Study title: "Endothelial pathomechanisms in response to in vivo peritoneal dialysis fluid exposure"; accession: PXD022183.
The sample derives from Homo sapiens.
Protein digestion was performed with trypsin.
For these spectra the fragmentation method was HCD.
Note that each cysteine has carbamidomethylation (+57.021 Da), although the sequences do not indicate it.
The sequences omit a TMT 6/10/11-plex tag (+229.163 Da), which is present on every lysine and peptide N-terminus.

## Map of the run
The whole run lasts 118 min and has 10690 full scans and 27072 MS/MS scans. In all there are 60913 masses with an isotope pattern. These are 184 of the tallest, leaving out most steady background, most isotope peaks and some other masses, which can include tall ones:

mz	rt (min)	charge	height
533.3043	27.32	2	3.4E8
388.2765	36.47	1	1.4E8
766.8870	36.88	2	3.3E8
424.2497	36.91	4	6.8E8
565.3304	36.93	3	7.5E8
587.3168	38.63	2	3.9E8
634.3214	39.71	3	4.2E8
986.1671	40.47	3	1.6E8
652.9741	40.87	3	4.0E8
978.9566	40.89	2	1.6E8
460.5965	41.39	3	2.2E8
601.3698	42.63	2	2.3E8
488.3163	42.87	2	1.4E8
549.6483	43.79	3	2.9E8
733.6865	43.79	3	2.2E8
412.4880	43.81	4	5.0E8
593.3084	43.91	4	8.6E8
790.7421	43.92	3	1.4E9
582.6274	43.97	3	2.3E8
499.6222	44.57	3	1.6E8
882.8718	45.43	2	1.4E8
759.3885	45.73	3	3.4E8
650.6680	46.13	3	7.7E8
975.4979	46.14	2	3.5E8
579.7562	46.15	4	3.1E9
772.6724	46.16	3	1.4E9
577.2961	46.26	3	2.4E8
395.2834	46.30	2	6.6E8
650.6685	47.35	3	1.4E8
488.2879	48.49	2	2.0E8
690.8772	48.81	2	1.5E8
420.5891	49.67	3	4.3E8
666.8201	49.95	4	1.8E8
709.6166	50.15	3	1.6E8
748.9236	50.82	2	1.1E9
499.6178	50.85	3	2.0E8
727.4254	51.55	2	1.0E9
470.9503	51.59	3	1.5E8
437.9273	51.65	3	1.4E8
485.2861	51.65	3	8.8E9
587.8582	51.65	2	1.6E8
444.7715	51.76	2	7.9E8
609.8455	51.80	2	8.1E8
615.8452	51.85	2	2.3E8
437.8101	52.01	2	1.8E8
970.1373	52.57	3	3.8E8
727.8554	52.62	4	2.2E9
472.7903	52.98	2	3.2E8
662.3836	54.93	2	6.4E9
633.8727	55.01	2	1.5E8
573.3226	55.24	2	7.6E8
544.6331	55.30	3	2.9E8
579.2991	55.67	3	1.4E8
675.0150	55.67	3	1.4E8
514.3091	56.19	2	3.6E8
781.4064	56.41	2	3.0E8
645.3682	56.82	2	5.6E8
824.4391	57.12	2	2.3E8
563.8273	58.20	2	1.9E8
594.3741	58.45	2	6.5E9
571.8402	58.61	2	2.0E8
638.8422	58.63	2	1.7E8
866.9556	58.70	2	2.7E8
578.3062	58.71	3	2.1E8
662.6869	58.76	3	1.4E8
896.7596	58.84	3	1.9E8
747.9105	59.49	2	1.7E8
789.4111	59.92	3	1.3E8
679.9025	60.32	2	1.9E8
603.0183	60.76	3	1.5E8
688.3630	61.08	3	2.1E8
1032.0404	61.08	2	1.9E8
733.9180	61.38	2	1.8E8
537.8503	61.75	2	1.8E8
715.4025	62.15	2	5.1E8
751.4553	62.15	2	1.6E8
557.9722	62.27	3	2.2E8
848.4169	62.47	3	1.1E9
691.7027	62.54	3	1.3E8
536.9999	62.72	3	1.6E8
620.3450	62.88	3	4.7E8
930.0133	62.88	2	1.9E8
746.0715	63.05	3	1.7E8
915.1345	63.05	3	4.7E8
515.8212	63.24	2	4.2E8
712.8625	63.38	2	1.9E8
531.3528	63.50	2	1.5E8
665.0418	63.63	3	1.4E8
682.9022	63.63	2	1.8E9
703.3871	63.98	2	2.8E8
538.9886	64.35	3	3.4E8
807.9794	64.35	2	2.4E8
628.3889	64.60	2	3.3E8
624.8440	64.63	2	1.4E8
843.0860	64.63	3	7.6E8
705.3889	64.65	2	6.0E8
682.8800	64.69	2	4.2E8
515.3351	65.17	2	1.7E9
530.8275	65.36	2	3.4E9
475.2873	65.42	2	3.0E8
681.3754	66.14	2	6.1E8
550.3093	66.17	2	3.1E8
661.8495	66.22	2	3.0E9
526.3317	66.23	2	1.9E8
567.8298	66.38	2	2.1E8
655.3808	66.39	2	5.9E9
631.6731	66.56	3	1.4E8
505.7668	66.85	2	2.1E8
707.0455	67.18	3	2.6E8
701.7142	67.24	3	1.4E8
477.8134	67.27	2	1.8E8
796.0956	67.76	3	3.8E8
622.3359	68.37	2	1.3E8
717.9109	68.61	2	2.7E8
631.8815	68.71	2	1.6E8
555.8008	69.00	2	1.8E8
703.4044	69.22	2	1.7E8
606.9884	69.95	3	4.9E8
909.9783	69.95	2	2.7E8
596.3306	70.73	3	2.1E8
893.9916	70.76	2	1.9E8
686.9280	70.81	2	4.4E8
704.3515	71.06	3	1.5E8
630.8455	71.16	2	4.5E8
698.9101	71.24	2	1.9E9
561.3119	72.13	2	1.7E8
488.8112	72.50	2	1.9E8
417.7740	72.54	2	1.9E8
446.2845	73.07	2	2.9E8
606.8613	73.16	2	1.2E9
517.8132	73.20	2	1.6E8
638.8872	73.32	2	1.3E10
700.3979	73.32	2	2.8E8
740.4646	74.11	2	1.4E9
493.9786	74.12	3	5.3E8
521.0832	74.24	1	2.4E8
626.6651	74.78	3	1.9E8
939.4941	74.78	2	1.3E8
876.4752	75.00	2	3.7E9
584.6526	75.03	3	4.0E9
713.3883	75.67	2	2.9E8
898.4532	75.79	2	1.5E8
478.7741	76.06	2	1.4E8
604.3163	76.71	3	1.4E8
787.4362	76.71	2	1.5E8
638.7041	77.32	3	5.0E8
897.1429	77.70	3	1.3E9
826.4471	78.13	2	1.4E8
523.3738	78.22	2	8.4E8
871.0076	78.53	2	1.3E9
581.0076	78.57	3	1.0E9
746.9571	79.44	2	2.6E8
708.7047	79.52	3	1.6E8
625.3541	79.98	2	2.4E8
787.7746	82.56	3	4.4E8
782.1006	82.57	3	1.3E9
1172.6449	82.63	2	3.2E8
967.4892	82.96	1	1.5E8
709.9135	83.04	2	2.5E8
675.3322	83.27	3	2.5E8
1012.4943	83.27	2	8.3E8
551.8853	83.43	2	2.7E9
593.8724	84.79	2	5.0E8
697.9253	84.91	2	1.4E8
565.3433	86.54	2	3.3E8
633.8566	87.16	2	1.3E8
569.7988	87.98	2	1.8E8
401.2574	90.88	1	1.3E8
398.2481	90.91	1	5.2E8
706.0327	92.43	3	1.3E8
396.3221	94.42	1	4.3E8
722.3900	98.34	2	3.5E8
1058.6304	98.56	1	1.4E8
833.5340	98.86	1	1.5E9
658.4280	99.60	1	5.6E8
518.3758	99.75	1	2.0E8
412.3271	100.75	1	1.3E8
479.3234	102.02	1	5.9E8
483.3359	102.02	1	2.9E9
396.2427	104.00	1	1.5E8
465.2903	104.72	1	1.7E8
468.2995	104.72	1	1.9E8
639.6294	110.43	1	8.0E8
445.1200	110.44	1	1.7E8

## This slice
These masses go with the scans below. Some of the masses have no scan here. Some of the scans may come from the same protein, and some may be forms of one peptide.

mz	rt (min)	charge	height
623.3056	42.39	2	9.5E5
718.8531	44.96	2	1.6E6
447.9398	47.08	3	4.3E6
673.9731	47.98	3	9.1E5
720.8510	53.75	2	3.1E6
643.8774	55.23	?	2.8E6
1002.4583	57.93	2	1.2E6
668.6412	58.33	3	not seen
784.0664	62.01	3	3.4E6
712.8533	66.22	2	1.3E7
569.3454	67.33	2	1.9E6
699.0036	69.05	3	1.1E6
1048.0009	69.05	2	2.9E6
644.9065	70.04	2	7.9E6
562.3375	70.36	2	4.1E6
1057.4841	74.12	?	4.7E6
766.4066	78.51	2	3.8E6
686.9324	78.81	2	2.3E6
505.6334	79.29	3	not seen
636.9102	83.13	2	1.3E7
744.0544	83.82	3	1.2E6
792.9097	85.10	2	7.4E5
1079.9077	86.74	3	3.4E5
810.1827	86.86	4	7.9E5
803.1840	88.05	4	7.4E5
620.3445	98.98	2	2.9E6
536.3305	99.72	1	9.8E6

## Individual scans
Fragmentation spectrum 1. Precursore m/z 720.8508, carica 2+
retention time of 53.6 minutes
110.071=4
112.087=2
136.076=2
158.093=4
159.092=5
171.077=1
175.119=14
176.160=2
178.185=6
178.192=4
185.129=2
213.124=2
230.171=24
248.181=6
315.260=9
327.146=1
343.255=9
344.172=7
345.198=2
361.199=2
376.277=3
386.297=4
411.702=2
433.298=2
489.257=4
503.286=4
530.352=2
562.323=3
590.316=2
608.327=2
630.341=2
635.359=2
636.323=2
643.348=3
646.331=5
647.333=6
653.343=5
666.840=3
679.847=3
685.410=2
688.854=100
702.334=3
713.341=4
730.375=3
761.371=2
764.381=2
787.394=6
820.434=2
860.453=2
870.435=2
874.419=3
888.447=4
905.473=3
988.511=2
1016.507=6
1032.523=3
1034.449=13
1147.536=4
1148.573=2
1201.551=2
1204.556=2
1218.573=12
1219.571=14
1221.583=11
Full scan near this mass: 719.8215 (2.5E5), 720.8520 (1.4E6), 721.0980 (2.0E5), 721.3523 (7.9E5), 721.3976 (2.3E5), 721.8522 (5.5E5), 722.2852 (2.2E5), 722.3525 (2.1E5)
Identified fragments: 175.119 = y1; 361.199 = y2; 489.257 = y3; 343.255 = b1; 503.286 = b2; 590.316 = b3; 647.333 = b4; 158.093 = y1-17; 344.172 = y2-17; 874.419 = y8-64; 1034.449 = y9-64; 730.375 = b5-64; 787.394 = b6-64; 888.447 = b7-64; 1016.507 = b8-64; 315.260 = a1; 562.323 = a3; 688.854 = p-64^2; 112.087 = imm. R-17; 159.092 = imm. W; 230.171 = intact tag
Candidates:
#1 ICSGM[Oxidation]GTQWR - 99%

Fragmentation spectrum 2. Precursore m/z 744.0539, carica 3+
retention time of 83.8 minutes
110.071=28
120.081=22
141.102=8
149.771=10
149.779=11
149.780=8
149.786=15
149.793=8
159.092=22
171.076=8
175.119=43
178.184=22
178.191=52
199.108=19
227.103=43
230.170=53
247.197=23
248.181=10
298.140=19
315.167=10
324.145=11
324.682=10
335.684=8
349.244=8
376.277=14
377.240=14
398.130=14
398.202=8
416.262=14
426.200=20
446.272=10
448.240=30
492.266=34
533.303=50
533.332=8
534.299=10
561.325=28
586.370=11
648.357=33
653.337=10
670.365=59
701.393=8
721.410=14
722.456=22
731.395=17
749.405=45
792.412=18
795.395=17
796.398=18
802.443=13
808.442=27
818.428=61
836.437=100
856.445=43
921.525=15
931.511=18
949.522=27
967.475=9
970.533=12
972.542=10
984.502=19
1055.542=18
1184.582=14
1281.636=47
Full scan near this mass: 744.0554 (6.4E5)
Identified fragments: 175.119 = y1; 446.272 = y4; 533.303 = y5; 670.365 = y6; 335.684 = y6^2; 856.445 = y7; 984.502 = y8; 1055.542 = y9; 1184.582 = y10; 1281.636 = y11; 448.240 = b1; 561.325 = b2; 648.357 = b3; 749.405 = b4; 836.437 = b5; 949.522 = b6; 653.337 = y6-17; 967.475 = y8-17; 731.395 = b4-18; 818.428 = b5-18; 931.511 = b6-18; 533.332 = a2; 721.410 = a4; 808.442 = a5; 921.525 = a6; 199.108 = internal PE-28; 227.103 = internal PE; 298.140 = internal PEA; 324.145 = internal WH; 426.200 = internal PEAQ; 110.071 = imm. H; 159.092 = imm. W; 230.170 = intact tag
Candidates:
#1 W[Dioxidation]LSTSIPEAQWHSSLAR - 90%

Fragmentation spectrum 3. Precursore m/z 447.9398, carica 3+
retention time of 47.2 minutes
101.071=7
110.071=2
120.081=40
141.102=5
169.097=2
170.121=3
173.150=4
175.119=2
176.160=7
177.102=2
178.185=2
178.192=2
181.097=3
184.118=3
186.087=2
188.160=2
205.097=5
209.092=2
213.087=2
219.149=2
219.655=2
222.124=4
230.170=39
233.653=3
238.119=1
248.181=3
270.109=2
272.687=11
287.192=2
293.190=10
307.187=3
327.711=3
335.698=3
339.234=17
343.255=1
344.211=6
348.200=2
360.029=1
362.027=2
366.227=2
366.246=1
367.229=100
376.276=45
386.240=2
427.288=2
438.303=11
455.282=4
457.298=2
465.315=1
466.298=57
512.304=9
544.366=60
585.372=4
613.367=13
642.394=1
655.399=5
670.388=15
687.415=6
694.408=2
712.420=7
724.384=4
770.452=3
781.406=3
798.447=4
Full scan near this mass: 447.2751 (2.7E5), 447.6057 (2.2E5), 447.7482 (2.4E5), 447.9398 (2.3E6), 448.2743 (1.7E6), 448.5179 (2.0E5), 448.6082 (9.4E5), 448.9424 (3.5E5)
Identified fragments: 376.276 = y1; 544.366 = y3; 272.687 = y3^2; 367.229 = b1; 184.118 = b1^2; 466.298 = b2; 233.653 = b2^2; 613.367 = b3; 307.187 = b3^2; 670.388 = b4; 335.698 = b4^2; 798.447 = b5; 655.399 = y4-17; 712.420 = y5-17; 339.234 = a1; 438.303 = a2; 585.372 = a3; 642.394 = a4; 770.452 = a5; 141.102 = internal PA-28; 169.097 = internal PA; 177.102 = internal FG-28; 186.087 = internal GQ; 205.097 = internal FG; 101.071 = imm. Q; 110.071 = imm. H; 120.081 = imm. F; 230.170 = intact tag
Candidates:
#1 HVFGQPAK - 95%

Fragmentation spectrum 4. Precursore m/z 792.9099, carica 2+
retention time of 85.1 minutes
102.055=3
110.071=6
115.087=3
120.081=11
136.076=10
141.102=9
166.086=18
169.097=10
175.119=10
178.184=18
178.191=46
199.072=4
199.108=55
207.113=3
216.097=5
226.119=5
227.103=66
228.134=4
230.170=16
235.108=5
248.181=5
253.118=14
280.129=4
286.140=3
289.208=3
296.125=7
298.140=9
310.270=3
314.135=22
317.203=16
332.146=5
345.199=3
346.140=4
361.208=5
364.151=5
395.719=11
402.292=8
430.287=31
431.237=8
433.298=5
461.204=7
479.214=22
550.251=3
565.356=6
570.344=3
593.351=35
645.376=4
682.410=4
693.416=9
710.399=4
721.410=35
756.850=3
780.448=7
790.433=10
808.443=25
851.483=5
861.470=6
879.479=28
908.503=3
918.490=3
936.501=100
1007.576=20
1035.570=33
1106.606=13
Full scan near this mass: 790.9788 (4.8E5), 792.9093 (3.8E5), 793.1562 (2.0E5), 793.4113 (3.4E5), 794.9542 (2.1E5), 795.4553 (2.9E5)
Identified fragments: 166.086 = y1; 253.118 = y2; 479.214 = y4; 550.251 = y5; 317.203 = b1; 430.287 = b2; 593.351 = b3; 721.410 = b4; 808.443 = b5; 879.479 = b6; 936.501 = b7; 1035.570 = b8; 1106.606 = b9; 235.108 = y2-18; 364.151 = y3-18; 461.204 = y4-18; 790.433 = b5-18; 861.470 = b6-18; 918.490 = b7-18; 289.208 = a1; 402.292 = a2; 565.356 = a3; 693.416 = a4; 780.448 = a5; 851.483 = a6; 908.503 = a7; 1007.576 = a8; 141.102 = internal AP-28; 169.097 = internal AP; 199.108 = internal PE-28; 216.097 = internal QS; 227.103 = internal PE; 228.134 = internal AGV; 280.129 = internal APE-18; 296.125 = internal PES-18; 298.140 = internal APE; 314.135 = internal PES; 102.055 = imm. E; 120.081 = imm. F; 136.076 = imm. Y; 230.170 = intact tag
Candidates:
#1 SLYQSAGVAPESF - 99%

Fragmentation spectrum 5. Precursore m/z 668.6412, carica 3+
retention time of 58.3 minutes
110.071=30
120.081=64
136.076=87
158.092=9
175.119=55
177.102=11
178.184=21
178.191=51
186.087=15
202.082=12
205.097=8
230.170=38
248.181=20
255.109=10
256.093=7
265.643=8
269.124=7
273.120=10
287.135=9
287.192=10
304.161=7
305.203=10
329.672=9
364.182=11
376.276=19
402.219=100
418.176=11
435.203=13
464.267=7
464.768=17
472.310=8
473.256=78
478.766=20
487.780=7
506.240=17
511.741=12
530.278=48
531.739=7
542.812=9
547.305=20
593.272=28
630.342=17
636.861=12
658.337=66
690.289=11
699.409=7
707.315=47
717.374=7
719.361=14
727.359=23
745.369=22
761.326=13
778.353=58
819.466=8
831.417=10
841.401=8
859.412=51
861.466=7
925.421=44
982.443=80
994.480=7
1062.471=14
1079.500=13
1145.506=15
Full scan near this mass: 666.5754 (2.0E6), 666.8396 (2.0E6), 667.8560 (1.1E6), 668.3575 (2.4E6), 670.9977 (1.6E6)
Identified fragments: 175.119 = y1; 304.161 = y2; 435.203 = y3; 506.240 = y4; 593.272 = y5; 707.315 = y6; 778.353 = y7; 925.421 = y8; 982.443 = y9; 1145.506 = y10; 287.192 = b1; 402.219 = b2; 473.256 = b3; 530.278 = b4; 658.337 = b5; 745.369 = b6; 859.412 = b7; 1079.500 = b9; 158.092 = y1-17; 287.135 = y2-17; 418.176 = y3-17; 690.289 = y6-17; 761.326 = y7-17; 727.359 = b6-18; 841.401 = b7-18; 1062.471 = b9-17; 630.342 = a5; 717.374 = a6; 831.417 = a7; 177.102 = internal GF-28; 186.087 = internal GQ; 202.082 = internal SN; 205.097 = internal GF; 255.109 = internal GQS-18; 273.120 = internal GQS; 120.081 = imm. F; 136.076 = imm. Y; 230.170 = intact tag
Candidates:
#1 GN[Deamidated]AGQSNYGFANSAMER - 99%

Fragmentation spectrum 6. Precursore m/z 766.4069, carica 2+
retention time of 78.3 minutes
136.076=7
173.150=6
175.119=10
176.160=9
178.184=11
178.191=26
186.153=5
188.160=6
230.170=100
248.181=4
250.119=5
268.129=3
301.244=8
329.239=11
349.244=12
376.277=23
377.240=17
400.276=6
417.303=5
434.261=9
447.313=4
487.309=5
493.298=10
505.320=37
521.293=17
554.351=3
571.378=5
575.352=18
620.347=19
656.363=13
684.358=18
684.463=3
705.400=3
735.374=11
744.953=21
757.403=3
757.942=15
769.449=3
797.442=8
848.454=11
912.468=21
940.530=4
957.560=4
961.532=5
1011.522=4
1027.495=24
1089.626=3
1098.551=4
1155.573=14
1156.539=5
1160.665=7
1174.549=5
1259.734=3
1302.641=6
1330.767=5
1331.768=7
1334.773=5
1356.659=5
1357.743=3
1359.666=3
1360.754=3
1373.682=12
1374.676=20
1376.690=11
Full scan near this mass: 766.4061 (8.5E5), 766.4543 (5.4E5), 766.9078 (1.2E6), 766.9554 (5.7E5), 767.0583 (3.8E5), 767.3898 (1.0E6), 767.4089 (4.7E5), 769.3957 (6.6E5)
Identified fragments: 376.277 = y1; 505.320 = y2; 620.347 = y3; 735.374 = y4; 848.454 = y5; 1011.522 = y6; 1098.551 = y7; 1155.573 = y8; 377.240 = b1; 434.261 = b2; 521.293 = b3; 684.358 = b4; 797.442 = b5; 912.468 = b6; 1027.495 = b7; 1156.539 = b8; 487.309 = y2-18; 349.244 = a1; 493.298 = a3; 656.363 = a4; 769.449 = a5; 757.403 = p-18^2; 136.076 = imm. Y; 230.170 = intact tag
Candidates:
#1 FGSYLDDEK - 99%

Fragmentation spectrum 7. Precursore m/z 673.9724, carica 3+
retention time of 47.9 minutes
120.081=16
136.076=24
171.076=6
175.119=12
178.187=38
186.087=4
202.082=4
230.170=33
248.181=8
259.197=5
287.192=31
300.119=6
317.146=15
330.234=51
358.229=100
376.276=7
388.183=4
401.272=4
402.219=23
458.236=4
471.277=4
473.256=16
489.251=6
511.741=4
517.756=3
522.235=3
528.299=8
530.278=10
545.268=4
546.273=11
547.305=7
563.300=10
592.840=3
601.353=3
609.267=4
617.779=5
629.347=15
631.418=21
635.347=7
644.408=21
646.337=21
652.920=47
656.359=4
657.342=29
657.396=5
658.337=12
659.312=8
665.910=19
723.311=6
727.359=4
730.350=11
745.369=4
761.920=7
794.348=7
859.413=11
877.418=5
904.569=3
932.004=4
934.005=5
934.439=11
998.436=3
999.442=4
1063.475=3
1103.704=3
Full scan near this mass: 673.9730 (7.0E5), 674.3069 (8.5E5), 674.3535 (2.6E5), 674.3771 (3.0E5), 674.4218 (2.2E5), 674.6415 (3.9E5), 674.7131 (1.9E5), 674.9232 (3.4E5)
Against scan 5, this peptide measures about 15.99 Da heavier. Recurring here: that scan's b1, b2, b3, b4, b5, b6, b7 and y1. Shifted by that mass: that scan's y4 to 522.235, y5 to 609.267, y6 to 723.311, y7 to 794.348, y9 to 998.436.
Identified fragments: 175.119 = y1; 522.235 = y4; 609.267 = y5; 723.311 = y6; 794.348 = y7; 998.436 = y9; 287.192 = b1; 402.219 = b2; 473.256 = b3; 530.278 = b4; 658.337 = b5; 745.369 = b6; 859.413 = b7; 458.236 = y4-64; 545.268 = y5-64; 659.312 = y6-64; 730.350 = y7-64; 877.418 = y8-64; 934.439 = y9-64; 727.359 = b6-18; 259.197 = a1; 120.081 = imm. F; 136.076 = imm. Y; 230.170 = intact tag
Candidates:
#1 GN[Deamidated]AGQSNYGFANSAM[Oxidation]ER - 99%

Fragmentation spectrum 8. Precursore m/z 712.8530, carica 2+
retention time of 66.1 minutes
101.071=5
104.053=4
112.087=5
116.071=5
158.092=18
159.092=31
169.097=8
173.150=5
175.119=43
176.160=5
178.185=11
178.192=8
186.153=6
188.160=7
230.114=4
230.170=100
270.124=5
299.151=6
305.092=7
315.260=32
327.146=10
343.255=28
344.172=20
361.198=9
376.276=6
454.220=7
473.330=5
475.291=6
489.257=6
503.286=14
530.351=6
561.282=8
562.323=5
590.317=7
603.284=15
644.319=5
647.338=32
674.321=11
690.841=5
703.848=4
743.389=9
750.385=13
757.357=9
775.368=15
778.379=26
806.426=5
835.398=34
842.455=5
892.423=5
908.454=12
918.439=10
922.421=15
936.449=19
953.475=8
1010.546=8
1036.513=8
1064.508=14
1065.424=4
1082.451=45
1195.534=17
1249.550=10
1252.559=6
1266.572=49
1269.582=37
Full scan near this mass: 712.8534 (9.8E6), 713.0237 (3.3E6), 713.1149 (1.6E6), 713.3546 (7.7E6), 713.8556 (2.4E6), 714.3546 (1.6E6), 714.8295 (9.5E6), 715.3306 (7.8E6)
Compared with scan 1, this peptide measures about 16.00 Da lighter. Shared peaks include that scan's b1, b2, b3, b4, y1, y2 and y3.
Identified fragments: 175.119 = y1; 361.198 = y2; 489.257 = y3; 922.421 = y8; 1082.451 = y9; 343.255 = b1; 503.286 = b2; 590.317 = b3; 647.338 = b4; 778.379 = b5; 835.398 = b6; 936.449 = b7; 1064.508 = b8; 158.092 = y1-17; 344.172 = y2-17; 1065.424 = y9-17; 918.439 = b7-18; 315.260 = a1; 475.291 = a2; 562.323 = a3; 750.385 = a5; 908.454 = a7; 1036.513 = a8; 703.848 = p-18^2; 230.114 = internal TQ; 305.092 = internal CSG; 101.071 = imm. Q; 104.053 = imm. M; 112.087 = imm. R-17; 159.092 = imm. W; 230.170 = intact tag
Candidates:
#1 ICSGMGTQWR - 99%

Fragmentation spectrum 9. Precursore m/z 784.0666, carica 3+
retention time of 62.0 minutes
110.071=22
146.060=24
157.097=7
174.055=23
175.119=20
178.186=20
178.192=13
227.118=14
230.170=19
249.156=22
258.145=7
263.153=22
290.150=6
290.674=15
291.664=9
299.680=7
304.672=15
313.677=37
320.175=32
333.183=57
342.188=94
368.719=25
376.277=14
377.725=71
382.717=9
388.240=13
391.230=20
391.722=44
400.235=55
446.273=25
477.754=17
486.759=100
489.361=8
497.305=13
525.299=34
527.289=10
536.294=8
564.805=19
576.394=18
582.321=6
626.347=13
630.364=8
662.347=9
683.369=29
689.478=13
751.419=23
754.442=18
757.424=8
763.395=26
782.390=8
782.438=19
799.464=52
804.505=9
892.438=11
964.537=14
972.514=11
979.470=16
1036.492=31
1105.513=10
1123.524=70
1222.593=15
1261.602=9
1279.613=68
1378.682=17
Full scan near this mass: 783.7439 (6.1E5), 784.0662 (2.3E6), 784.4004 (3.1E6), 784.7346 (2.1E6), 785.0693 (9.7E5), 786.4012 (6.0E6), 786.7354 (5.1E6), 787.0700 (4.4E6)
Identified fragments: 175.119 = y1; 446.273 = y4; 662.347 = y6; 763.395 = y7; 892.438 = y8; 979.470 = y9; 1036.492 = y10; 1123.524 = y11; 1222.593 = y12; 1279.613 = y13; 1378.682 = y14; 388.240 = b2; 525.299 = b3; 263.153 = b3^2; 626.347 = b4; 313.677 = b4^2; 683.369 = b5; 342.188 = b5^2; 782.438 = b6; 391.722 = b6^2; 972.514 = b7; 486.759 = b7^2; 536.294 = b8^2; 564.805 = b9^2; 1105.513 = y11-18; 1261.602 = y13-18; 304.672 = b4-18^2; 333.183 = b5-18^2; 382.717 = b6-18^2; 477.754 = b7-18^2; 527.289 = b8-18^2; 497.305 = a3; 754.442 = a6; 157.097 = internal GV; 258.145 = internal TGV; 290.150 = internal VW[Trp->Kynurenin]; 110.071 = imm. H; 230.170 = intact tag
Candidates:
#1 GTHTGVW[Trp->Kynurenin]VGVSGSETSEALSR - 90%

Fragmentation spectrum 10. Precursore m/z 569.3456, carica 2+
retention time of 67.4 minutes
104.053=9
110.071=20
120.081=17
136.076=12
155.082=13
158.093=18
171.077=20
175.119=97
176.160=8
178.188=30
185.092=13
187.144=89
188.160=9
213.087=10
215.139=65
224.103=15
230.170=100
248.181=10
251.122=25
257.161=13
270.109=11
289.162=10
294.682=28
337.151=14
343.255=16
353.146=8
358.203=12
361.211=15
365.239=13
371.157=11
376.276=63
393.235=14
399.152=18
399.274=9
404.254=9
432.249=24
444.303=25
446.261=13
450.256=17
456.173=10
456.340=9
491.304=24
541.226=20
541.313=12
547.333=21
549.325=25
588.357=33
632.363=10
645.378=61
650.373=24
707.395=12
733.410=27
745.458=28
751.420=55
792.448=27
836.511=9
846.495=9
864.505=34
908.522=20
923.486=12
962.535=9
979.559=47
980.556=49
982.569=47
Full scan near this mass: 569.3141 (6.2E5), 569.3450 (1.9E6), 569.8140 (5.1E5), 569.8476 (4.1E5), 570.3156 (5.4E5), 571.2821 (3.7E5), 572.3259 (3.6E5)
Identified fragments: 175.119 = y1; 745.458 = y7; 393.235 = b1; 450.256 = b2; 549.325 = b3; 650.373 = b4; 751.420 = b5; 864.505 = b6; 158.093 = y1-17; 257.161 = y2-17; 432.249 = b2-18; 632.363 = b4-18; 733.410 = b5-18; 846.495 = b6-18; 365.239 = a1; 836.511 = a6; 136.076 = imm. Y; 230.170 = intact tag
Candidates:
#1 YGVTTIVR - 50%
#2 YGVTTLVR - 50%
I/L variants: identical fragment masses.

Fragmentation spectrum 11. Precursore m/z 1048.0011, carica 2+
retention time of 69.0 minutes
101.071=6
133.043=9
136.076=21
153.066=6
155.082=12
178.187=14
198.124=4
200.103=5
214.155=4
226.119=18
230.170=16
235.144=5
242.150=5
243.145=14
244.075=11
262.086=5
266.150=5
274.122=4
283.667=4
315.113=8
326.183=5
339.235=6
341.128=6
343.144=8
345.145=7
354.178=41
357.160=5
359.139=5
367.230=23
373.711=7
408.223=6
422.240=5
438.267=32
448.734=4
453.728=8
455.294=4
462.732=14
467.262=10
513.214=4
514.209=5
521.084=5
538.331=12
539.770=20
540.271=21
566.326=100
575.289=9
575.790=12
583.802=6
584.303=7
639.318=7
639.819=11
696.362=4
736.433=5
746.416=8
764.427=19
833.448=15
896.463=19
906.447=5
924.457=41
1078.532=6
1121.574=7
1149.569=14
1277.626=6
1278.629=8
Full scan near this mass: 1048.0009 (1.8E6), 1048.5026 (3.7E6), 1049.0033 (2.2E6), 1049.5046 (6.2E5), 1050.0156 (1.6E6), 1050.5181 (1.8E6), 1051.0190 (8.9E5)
Identified fragments: 345.145 = y2; 367.230 = b1; 438.267 = b2; 566.326 = b3; 764.427 = b5; 924.457 = b6; 1078.532 = b8; 539.770 = b8^2; 1149.569 = b9; 575.289 = b9^2; 1277.626 = b10; 639.318 = b10^2; 746.416 = b5-18; 906.447 = b6-18; 339.235 = a1; 538.331 = a3; 736.433 = a5; 896.463 = a6; 1121.574 = a9; 155.082 = internal PG; 198.124 = internal QP-28; 200.103 = internal AQ; 214.155 = internal QL-28; 226.119 = internal QP; 242.150 = internal QL; 244.075 = internal TC-18; 262.086 = internal TC; 274.122 = internal LC; 315.113 = internal CPG; 341.128 = internal PTC-18; 354.178 = internal PGAQ; 359.139 = internal PTC; 467.262 = internal PGAQL; 513.214 = internal PTCPG; 101.071 = imm. Q; 133.043 = imm. C(cam); 136.076 = imm. Y; 230.170 = intact tag; 540.271 = b8^2 iso1; 575.790 = b9^2 iso1; 1278.629 = b10 iso1
Candidates:
#1 HAQPTCPGAQLCTVYY - 99%

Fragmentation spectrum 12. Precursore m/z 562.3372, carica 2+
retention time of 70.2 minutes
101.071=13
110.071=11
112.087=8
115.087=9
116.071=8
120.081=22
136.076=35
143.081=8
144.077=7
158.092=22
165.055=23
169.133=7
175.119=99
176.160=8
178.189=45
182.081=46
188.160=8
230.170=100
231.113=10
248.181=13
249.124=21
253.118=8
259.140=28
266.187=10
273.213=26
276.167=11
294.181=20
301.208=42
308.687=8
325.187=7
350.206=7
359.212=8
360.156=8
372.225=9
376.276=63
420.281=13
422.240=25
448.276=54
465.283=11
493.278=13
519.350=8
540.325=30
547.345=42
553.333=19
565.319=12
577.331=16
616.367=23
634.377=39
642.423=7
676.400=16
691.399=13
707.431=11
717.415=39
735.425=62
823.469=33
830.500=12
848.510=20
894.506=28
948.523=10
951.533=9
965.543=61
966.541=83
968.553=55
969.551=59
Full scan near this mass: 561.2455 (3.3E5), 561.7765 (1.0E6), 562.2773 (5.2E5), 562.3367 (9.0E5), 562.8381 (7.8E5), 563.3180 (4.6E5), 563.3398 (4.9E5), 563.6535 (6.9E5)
Identified fragments: 175.119 = y1; 276.167 = y2; 577.331 = y5; 676.400 = y6; 823.469 = y7; 301.208 = b1; 448.276 = b2; 547.345 = b3; 634.377 = b4; 735.425 = b5; 848.510 = b6; 158.092 = y1-17; 259.140 = y2-17; 372.225 = y3-17; 616.367 = b4-18; 717.415 = b5-18; 830.500 = b6-18; 273.213 = a1; 420.281 = a2; 519.350 = a3; 707.431 = a5; 553.333 = p-18^2; 112.087 = imm. R-17; 120.081 = imm. F; 230.170 = intact tag
Candidates:
#1 AFVSTLTR - 99%

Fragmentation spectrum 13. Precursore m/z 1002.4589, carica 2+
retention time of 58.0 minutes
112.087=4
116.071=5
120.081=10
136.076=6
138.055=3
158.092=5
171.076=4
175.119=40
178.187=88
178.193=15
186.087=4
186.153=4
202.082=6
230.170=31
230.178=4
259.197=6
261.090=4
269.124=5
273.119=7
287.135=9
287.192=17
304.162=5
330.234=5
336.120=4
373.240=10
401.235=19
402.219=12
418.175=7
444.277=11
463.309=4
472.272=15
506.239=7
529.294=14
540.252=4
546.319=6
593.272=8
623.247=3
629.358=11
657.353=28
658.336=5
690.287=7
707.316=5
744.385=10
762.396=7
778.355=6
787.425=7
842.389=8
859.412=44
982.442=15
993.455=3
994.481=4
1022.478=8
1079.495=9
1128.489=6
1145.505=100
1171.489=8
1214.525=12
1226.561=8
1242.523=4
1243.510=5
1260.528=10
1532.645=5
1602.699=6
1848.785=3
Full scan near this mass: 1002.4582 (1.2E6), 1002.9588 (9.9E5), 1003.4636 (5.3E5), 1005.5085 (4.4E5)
Same neutral mass as scan 5, in a different charge state and at about the same time. A modification may sit on another residue here, which would move the fragments between the two sites. The peaks in common include scan 5's y1, y2, y4, y5, y6, y7, y9 and y10.
Identified fragments: 175.119 = y1; 304.162 = y2; 506.239 = y4; 593.272 = y5; 707.316 = y6; 778.355 = y7; 982.442 = y9; 1145.505 = y10; 1260.528 = y11; 1532.645 = y14; 287.192 = b1; 401.235 = b2; 472.272 = b3; 529.294 = b4; 657.353 = b5; 744.385 = b6; 859.412 = b7; 1022.478 = b8; 1079.495 = b9; 1226.561 = b10; 158.092 = y1-17; 287.135 = y2-17; 418.175 = y3-17; 690.287 = y6-17; 1128.489 = y10-17; 1242.523 = y11-18; 1243.510 = y11-17; 842.389 = b7-17; 259.197 = a1; 373.240 = a2; 444.277 = a3; 629.358 = a5; 994.481 = a8; 993.455 = p-18^2; 186.087 = internal NA; 202.082 = internal NS; 261.090 = internal ME; 273.119 = internal GQS; 336.120 = internal N[Deamidated]YG; 112.087 = imm. R-17; 120.081 = imm. F; 136.076 = imm. Y; 230.170 = intact tag
Candidates:
#1 GNAGQSN[Deamidated]YGFANSAMER - 99%

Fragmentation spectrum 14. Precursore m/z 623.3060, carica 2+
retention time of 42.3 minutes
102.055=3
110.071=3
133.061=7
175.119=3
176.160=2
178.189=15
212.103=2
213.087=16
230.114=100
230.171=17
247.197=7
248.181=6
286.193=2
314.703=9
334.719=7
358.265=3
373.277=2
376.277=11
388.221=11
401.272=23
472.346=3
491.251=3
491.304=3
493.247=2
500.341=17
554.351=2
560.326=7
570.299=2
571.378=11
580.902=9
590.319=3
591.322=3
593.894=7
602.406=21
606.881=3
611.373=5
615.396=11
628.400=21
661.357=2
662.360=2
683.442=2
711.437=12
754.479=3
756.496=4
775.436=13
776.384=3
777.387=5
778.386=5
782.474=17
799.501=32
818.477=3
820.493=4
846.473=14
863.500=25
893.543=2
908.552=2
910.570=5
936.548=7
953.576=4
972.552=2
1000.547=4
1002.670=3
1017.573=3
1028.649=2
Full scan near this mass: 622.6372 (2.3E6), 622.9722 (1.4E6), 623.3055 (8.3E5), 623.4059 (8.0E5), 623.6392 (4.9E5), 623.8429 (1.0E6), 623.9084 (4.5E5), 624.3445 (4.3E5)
Identified fragments: no ion series assigned
Candidates: no peptide assigned

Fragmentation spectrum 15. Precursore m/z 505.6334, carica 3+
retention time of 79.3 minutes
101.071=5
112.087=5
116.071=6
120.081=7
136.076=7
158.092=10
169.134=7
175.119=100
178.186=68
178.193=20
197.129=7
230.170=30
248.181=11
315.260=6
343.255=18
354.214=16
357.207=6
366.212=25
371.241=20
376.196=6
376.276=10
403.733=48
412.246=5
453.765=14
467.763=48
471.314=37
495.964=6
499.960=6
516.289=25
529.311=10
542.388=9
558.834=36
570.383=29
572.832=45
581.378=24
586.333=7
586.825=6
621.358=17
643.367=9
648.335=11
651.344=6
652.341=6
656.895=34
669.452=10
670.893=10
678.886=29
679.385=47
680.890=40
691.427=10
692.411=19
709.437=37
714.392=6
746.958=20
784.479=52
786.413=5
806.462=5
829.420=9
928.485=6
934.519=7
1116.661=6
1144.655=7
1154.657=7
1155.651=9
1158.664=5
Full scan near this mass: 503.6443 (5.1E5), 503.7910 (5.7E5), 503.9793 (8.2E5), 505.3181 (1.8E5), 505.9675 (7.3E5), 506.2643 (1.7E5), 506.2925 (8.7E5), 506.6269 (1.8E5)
Identified fragments: 175.119 = y1; 371.241 = y3; 581.378 = y5; 709.437 = y6; 586.825 = y10^2; 343.255 = b1; 471.314 = b2; 570.383 = b3; 669.452 = b4; 806.462 = b5; 934.519 = b6; 1144.655 = b8; 158.092 = y1-17; 354.214 = y3-17; 692.411 = y6-17; 829.420 = y7-17; 928.485 = y8-17; 315.260 = a1; 542.388 = a3; 1116.661 = a8; 499.960 = p-17^3; 101.071 = imm. Q; 112.087 = imm. R-17; 230.170 = intact tag
Candidates:
#1 LQVVDQPLPVR plus a sodium ion in place of a proton (+21.982 Da), site not determined - 90%

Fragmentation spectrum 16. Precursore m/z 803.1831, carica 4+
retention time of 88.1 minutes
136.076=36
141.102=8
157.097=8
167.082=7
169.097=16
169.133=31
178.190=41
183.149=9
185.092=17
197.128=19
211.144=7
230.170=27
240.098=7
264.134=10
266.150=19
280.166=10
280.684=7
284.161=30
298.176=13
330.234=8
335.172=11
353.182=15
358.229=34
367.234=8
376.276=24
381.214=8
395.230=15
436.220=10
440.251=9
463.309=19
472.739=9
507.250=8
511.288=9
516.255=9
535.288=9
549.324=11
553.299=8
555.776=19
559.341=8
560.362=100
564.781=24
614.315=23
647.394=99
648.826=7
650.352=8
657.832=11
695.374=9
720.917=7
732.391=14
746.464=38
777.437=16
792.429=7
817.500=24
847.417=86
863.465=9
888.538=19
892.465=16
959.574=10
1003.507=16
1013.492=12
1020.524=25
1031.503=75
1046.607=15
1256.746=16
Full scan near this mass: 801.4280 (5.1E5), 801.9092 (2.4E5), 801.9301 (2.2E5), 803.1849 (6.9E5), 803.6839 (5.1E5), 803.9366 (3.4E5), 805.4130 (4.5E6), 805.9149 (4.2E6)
Identified fragments: 376.276 = y1; 463.309 = y2; 560.362 = y3; 280.684 = y3^2; 647.394 = y4; 746.464 = y5; 817.500 = y6; 888.538 = y7; 959.574 = y8; 1046.607 = y9; 1256.746 = y11; 720.917 = y13^2; 358.229 = b1; 732.391 = b4; 847.417 = b5; 1031.503 = b7; 1013.492 = b7-18; 330.234 = a1; 1003.507 = a7; 141.102 = internal PA-28; 157.097 = internal PS-28; 167.082 = internal PS-18; 169.097 = internal PA; 169.133 = internal PV-28; 183.149 = internal PL-28; 185.092 = internal PS; 197.128 = internal PV; 211.144 = internal PL; 266.150 = internal PAP; 280.166 = internal TVP-18; 284.161 = internal SPV; 298.176 = internal TVP; 353.182 = internal PAPS; 381.214 = internal PSPV; 395.230 = internal PSPL; 440.251 = internal PLSAA; 511.288 = internal PLSAAA; 553.299 = internal PSPLSA; 230.170 = intact tag
Candidates:
#1 QPSW[Trp->Kynurenin]DPSPVSSTVPAPSPLSAAAVSPSK - 85%
#2 anything else - 15%

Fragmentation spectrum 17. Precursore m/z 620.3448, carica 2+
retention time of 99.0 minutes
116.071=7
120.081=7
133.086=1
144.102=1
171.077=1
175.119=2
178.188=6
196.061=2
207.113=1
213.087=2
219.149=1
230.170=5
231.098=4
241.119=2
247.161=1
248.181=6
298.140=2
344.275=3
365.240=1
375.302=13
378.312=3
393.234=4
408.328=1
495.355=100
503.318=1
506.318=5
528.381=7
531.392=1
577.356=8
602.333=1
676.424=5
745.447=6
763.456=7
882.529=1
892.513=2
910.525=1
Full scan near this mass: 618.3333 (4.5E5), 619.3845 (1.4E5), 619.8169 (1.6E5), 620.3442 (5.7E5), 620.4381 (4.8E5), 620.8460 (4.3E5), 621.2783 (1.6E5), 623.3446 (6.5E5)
Identified fragments: 116.071 = y1; 231.098 = y2; 393.234 = b1; 506.318 = b2; 577.356 = b3; 676.424 = b4; 763.456 = b5; 910.525 = b6; 213.087 = y2-18; 745.447 = b5-18; 892.513 = b6-18; 365.240 = a1; 882.529 = a6; 120.081 = imm. F; 230.170 = intact tag
Candidates:
#1 YIAVSFVDP - 99%

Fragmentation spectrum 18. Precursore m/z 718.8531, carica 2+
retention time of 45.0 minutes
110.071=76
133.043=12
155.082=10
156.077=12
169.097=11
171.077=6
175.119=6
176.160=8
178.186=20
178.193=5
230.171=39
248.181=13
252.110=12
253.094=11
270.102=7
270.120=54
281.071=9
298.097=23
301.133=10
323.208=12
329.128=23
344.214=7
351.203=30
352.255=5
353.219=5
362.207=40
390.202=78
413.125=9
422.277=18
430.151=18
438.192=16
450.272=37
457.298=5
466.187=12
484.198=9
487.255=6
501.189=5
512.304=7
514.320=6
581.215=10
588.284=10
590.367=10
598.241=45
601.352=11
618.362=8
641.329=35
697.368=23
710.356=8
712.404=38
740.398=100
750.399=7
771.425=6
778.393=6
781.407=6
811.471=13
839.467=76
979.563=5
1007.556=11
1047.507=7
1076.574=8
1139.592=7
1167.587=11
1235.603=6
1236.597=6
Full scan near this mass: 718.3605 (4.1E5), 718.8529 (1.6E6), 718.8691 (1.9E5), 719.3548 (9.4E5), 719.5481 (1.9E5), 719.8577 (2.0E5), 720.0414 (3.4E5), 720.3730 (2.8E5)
Identified fragments: 270.120 = y2; 430.151 = y3; 501.189 = y4; 598.241 = y5; 1047.507 = y10; 390.202 = b1; 487.255 = b2; 641.329 = b4; 740.398 = b5; 839.467 = b6; 1007.556 = b8; 1167.587 = b9; 252.110 = y2-18; 253.094 = y2-17; 413.125 = y3-17; 581.215 = y5-17; 362.207 = a1; 712.404 = a5; 811.471 = a6; 979.563 = a8; 1139.592 = a9; 155.082 = internal PG; 169.097 = internal PA; 270.102 = internal CH-28; 298.097 = internal CH; 329.128 = internal PAC; 351.203 = internal PPGV; 353.219 = internal PGVV; 450.272 = internal PPGVV; 466.187 = internal PACH; 110.071 = imm. H; 133.043 = imm. C(cam); 230.171 = intact tag
Candidates:
#1 CPPGVVPACHN - 99%

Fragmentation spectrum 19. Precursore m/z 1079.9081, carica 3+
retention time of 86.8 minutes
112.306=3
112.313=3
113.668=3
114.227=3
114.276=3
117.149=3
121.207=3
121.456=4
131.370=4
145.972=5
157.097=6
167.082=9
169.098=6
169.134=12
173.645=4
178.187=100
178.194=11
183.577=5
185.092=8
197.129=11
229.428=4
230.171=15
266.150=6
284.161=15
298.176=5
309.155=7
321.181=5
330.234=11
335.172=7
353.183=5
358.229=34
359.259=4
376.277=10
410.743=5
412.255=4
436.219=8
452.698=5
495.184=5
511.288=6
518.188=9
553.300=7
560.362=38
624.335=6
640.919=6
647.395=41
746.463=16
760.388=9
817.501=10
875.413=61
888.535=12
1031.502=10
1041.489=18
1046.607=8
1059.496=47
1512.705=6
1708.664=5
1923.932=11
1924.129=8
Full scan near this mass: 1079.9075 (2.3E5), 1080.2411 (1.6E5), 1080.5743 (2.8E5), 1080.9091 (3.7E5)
Identified fragments: 376.277 = y1; 560.362 = y3; 647.395 = y4; 746.463 = y5; 817.501 = y6; 888.535 = y7; 1046.607 = y9; 358.229 = b1; 760.388 = b4; 875.413 = b5; 1059.496 = b7; 1041.489 = b7-18; 330.234 = a1; 1031.502 = a7; 157.097 = internal PS-28; 167.082 = internal PS-18; 169.098 = internal PA; 169.134 = internal PV-28; 185.092 = internal PS; 197.129 = internal PV; 266.150 = internal PAP; 284.161 = internal SPV; 298.176 = internal TVP; 353.183 = internal PAPS; 511.288 = internal PLSAAA; 518.188 = internal PSW[Dioxidation]D; 553.300 = internal PSPLSA; 230.171 = intact tag
Candidates:
#1 QPSW[Dioxidation]DPSPVSSTVPAPSPLSAAAVSPSK - 40%
#2 anything else - 60%

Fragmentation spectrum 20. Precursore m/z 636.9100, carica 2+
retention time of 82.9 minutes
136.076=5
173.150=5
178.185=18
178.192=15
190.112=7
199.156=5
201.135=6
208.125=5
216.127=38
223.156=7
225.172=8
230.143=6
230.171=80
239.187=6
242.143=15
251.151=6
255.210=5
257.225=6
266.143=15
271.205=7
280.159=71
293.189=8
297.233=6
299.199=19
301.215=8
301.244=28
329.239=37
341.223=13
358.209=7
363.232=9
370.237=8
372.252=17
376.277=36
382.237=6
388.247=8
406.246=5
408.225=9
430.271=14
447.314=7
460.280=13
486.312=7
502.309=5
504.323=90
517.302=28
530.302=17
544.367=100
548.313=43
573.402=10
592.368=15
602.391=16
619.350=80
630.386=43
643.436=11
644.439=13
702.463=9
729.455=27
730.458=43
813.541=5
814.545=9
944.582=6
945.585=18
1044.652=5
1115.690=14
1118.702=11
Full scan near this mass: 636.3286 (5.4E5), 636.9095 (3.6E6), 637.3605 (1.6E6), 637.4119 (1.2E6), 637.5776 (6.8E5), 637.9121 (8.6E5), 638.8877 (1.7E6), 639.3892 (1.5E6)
Identified fragments: 376.277 = y1; 447.314 = y2; 544.367 = y3; 643.436 = y4; 813.541 = y6; 944.582 = y7; 329.239 = b1; 460.280 = b2; 517.302 = b3; 630.386 = b4; 729.455 = b5; 301.244 = a1; 602.391 = a4; 230.171 = intact tag
Candidates:
#1 VMGLVPAK - 99%

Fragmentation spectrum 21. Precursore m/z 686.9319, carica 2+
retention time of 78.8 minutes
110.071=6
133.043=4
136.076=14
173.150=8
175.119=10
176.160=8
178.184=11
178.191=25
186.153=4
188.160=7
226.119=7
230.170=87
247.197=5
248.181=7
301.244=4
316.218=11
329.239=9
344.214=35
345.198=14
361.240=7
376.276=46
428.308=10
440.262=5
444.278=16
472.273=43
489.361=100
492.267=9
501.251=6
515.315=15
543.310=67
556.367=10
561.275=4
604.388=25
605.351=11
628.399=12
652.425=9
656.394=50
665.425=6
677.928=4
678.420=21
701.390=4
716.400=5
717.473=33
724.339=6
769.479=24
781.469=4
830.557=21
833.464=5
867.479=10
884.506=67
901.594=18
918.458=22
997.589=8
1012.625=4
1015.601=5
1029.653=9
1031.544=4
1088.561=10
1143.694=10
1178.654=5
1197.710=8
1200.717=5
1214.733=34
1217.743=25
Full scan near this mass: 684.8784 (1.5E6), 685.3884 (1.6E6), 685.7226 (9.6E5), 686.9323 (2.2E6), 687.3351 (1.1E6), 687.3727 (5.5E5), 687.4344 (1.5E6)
Identified fragments: 376.276 = y1; 489.361 = y2; 604.388 = y3; 717.473 = y4; 830.557 = y5; 901.594 = y6; 1029.653 = y7; 344.214 = b1; 472.273 = b2; 543.310 = b3; 656.394 = b4; 769.479 = b5; 884.506 = b6; 997.589 = b7; 1012.625 = y7-17; 867.479 = b6-17; 316.218 = a1; 444.278 = a2; 515.315 = a3; 628.399 = a4; 677.928 = p-18^2; 678.420 = p-17^2; 230.170 = intact tag
Candidates:
#1 NQAILDLK - 99%

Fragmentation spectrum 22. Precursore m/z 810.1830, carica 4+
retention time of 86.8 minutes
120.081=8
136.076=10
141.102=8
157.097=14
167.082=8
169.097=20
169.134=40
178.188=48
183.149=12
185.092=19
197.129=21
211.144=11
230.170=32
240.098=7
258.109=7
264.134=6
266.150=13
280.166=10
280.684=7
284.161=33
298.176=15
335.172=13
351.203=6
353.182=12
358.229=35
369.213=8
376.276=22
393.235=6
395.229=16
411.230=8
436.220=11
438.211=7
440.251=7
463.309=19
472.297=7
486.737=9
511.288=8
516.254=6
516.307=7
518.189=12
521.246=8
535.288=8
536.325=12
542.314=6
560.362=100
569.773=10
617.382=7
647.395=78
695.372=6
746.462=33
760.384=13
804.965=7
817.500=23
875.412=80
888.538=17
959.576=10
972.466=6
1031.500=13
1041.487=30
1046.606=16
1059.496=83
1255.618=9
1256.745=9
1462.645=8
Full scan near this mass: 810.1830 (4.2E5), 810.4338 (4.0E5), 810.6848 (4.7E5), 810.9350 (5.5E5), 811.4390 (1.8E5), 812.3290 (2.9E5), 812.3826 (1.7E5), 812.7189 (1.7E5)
Compared with scan 16, this peptide measures about 28.00 Da heavier. Shared peaks include that scan's y3^2, y4, y5, y6, y7, y8, y9 and y11. Shifted by that mass: scan 16's b4 to 760.384, b5 to 875.412, b7 to 1059.496.
Identified fragments: 376.276 = y1; 463.309 = y2; 560.362 = y3; 280.684 = y3^2; 647.395 = y4; 746.462 = y5; 817.500 = y6; 888.538 = y7; 959.576 = y8; 1046.606 = y9; 1256.745 = y11; 804.965 = y15^2; 358.229 = b1; 542.314 = b3; 760.384 = b4; 875.412 = b5; 972.466 = b6; 1059.496 = b7; 1255.618 = b9; 1041.487 = b7-18; 1031.500 = a7; 141.102 = internal PA-28; 157.097 = internal PS-28; 167.082 = internal PS-18; 169.097 = internal PA; 169.134 = internal PV-28; 183.149 = internal PL-28; 185.092 = internal PS; 197.129 = internal PV; 211.144 = internal PL; 266.150 = internal PAP; 280.166 = internal TVP-18; 284.161 = internal SPV; 298.176 = internal TVP; 353.182 = internal PAPS; 369.213 = internal TVPA; 395.229 = internal PSPL; 440.251 = internal PLSAA; 511.288 = internal PLSAAA; 518.189 = internal PSW[Dioxidation]D; 230.170 = intact tag
Candidates:
#1 QPSW[Dioxidation]DPSPVSSTVPAPSPLSAAAVSPSK - 90%

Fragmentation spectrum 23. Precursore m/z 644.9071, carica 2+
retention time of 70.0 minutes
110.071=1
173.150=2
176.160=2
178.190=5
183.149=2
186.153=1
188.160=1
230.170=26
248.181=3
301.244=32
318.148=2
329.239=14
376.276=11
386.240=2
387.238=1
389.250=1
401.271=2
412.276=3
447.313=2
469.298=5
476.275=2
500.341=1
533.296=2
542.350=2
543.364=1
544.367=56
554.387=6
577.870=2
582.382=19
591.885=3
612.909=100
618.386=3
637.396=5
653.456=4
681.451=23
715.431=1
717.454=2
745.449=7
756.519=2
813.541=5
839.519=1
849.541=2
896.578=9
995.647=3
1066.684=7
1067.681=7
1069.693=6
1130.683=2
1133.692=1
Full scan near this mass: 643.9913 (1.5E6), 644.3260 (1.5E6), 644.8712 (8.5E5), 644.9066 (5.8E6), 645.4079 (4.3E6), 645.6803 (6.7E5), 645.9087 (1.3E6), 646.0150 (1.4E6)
Compared with scan 20, this peptide measures about 15.99 Da heavier. Recurring here: that scan's b1, y1, y2, y3 and y6. Shifted by that mass: scan 20's b2 to 476.275, b3 to 533.296, b5 to 745.449.
Identified fragments: 376.276 = y1; 447.313 = y2; 544.367 = y3; 756.519 = y5; 813.541 = y6; 329.239 = b1; 476.275 = b2; 533.296 = b3; 745.449 = b5; 896.578 = y7-64; 412.276 = b2-64; 469.298 = b3-64; 582.382 = b4-64; 681.451 = b5-64; 849.541 = b7-64; 301.244 = a1; 717.454 = a5; 612.909 = p-64^2; 318.148 = internal M[Oxidation]GL; 230.170 = intact tag
Candidates:
#1 VM[Oxidation]GLVPAK - 99%

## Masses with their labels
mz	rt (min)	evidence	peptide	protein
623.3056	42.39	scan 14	unknown	-
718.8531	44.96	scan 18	CPPGVVPACHN	FASN
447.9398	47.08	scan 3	HVFGQPAK	CORO1A
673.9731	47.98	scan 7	GN[Deamidated]AGQSNYGFANSAM[Oxidation]ER	FASN
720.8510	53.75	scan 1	ICSGM[Oxidation]GTQWR	FASN
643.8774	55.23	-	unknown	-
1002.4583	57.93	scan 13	GNAGQSN[Deamidated]YGFANSAMER	FASN
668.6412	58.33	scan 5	GN[Deamidated]AGQSNYGFANSAMER	FASN
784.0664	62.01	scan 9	GTHTGVW[Trp->Kynurenin]VGVSGSETSEALSR	FASN
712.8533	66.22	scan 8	ICSGMGTQWR	FASN
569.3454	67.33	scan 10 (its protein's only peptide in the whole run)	YGVTTIVR (I or L uncertain)	PTP4A1 (or a close relative) (rests on one peptide)
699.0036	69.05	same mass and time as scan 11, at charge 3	HAQPTCPGAQLCTVYY	FASN
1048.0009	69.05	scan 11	HAQPTCPGAQLCTVYY	FASN
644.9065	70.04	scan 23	VM[Oxidation]GLVPAK	FASN
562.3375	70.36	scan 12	AFVSTLTR	FASN
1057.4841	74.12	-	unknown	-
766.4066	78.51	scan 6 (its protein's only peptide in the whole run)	FGSYLDDEK	ORM2 (rests on one peptide)
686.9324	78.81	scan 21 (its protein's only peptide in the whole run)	NQAILDLK	PCBD2 (rests on one peptide)
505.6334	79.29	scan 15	LQVVDQPLPVR plus a sodium ion in place of a proton (+21.982 Da), site not determined	FASN
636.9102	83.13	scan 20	VMGLVPAK	FASN
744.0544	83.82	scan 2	W[Dioxidation]LSTSIPEAQWHSSLAR	FASN
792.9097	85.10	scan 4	SLYQSAGVAPESF	FASN
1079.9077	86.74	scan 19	QPSW[Dioxidation]DPSPVSSTVPAPSPLSAAAVSPSK (only a guess)	RTN4, if the peptide is right
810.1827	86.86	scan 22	QPSW[Dioxidation]DPSPVSSTVPAPSPLSAAAVSPSK	RTN4
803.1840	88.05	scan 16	QPSW[Trp->Kynurenin]DPSPVSSTVPAPSPLSAAAVSPSK	RTN4
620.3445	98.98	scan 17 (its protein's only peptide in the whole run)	YIAVSFVDP	PLOD1 (rests on one peptide)
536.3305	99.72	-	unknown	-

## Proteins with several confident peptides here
- Scans 1, 2, 4, 5, 7, 8, 9, 11, 12, 13, 15, 18, 20 and 23: 10 peptides of Fatty acid synthase (FASN, P49327). These scans cover residues 102-122, 275-287, 374-384, 495-504, 634-644, 712-728, 1531-1538, 1553-1568, 1613-1620 and 2027-2043 of its 2511 residues.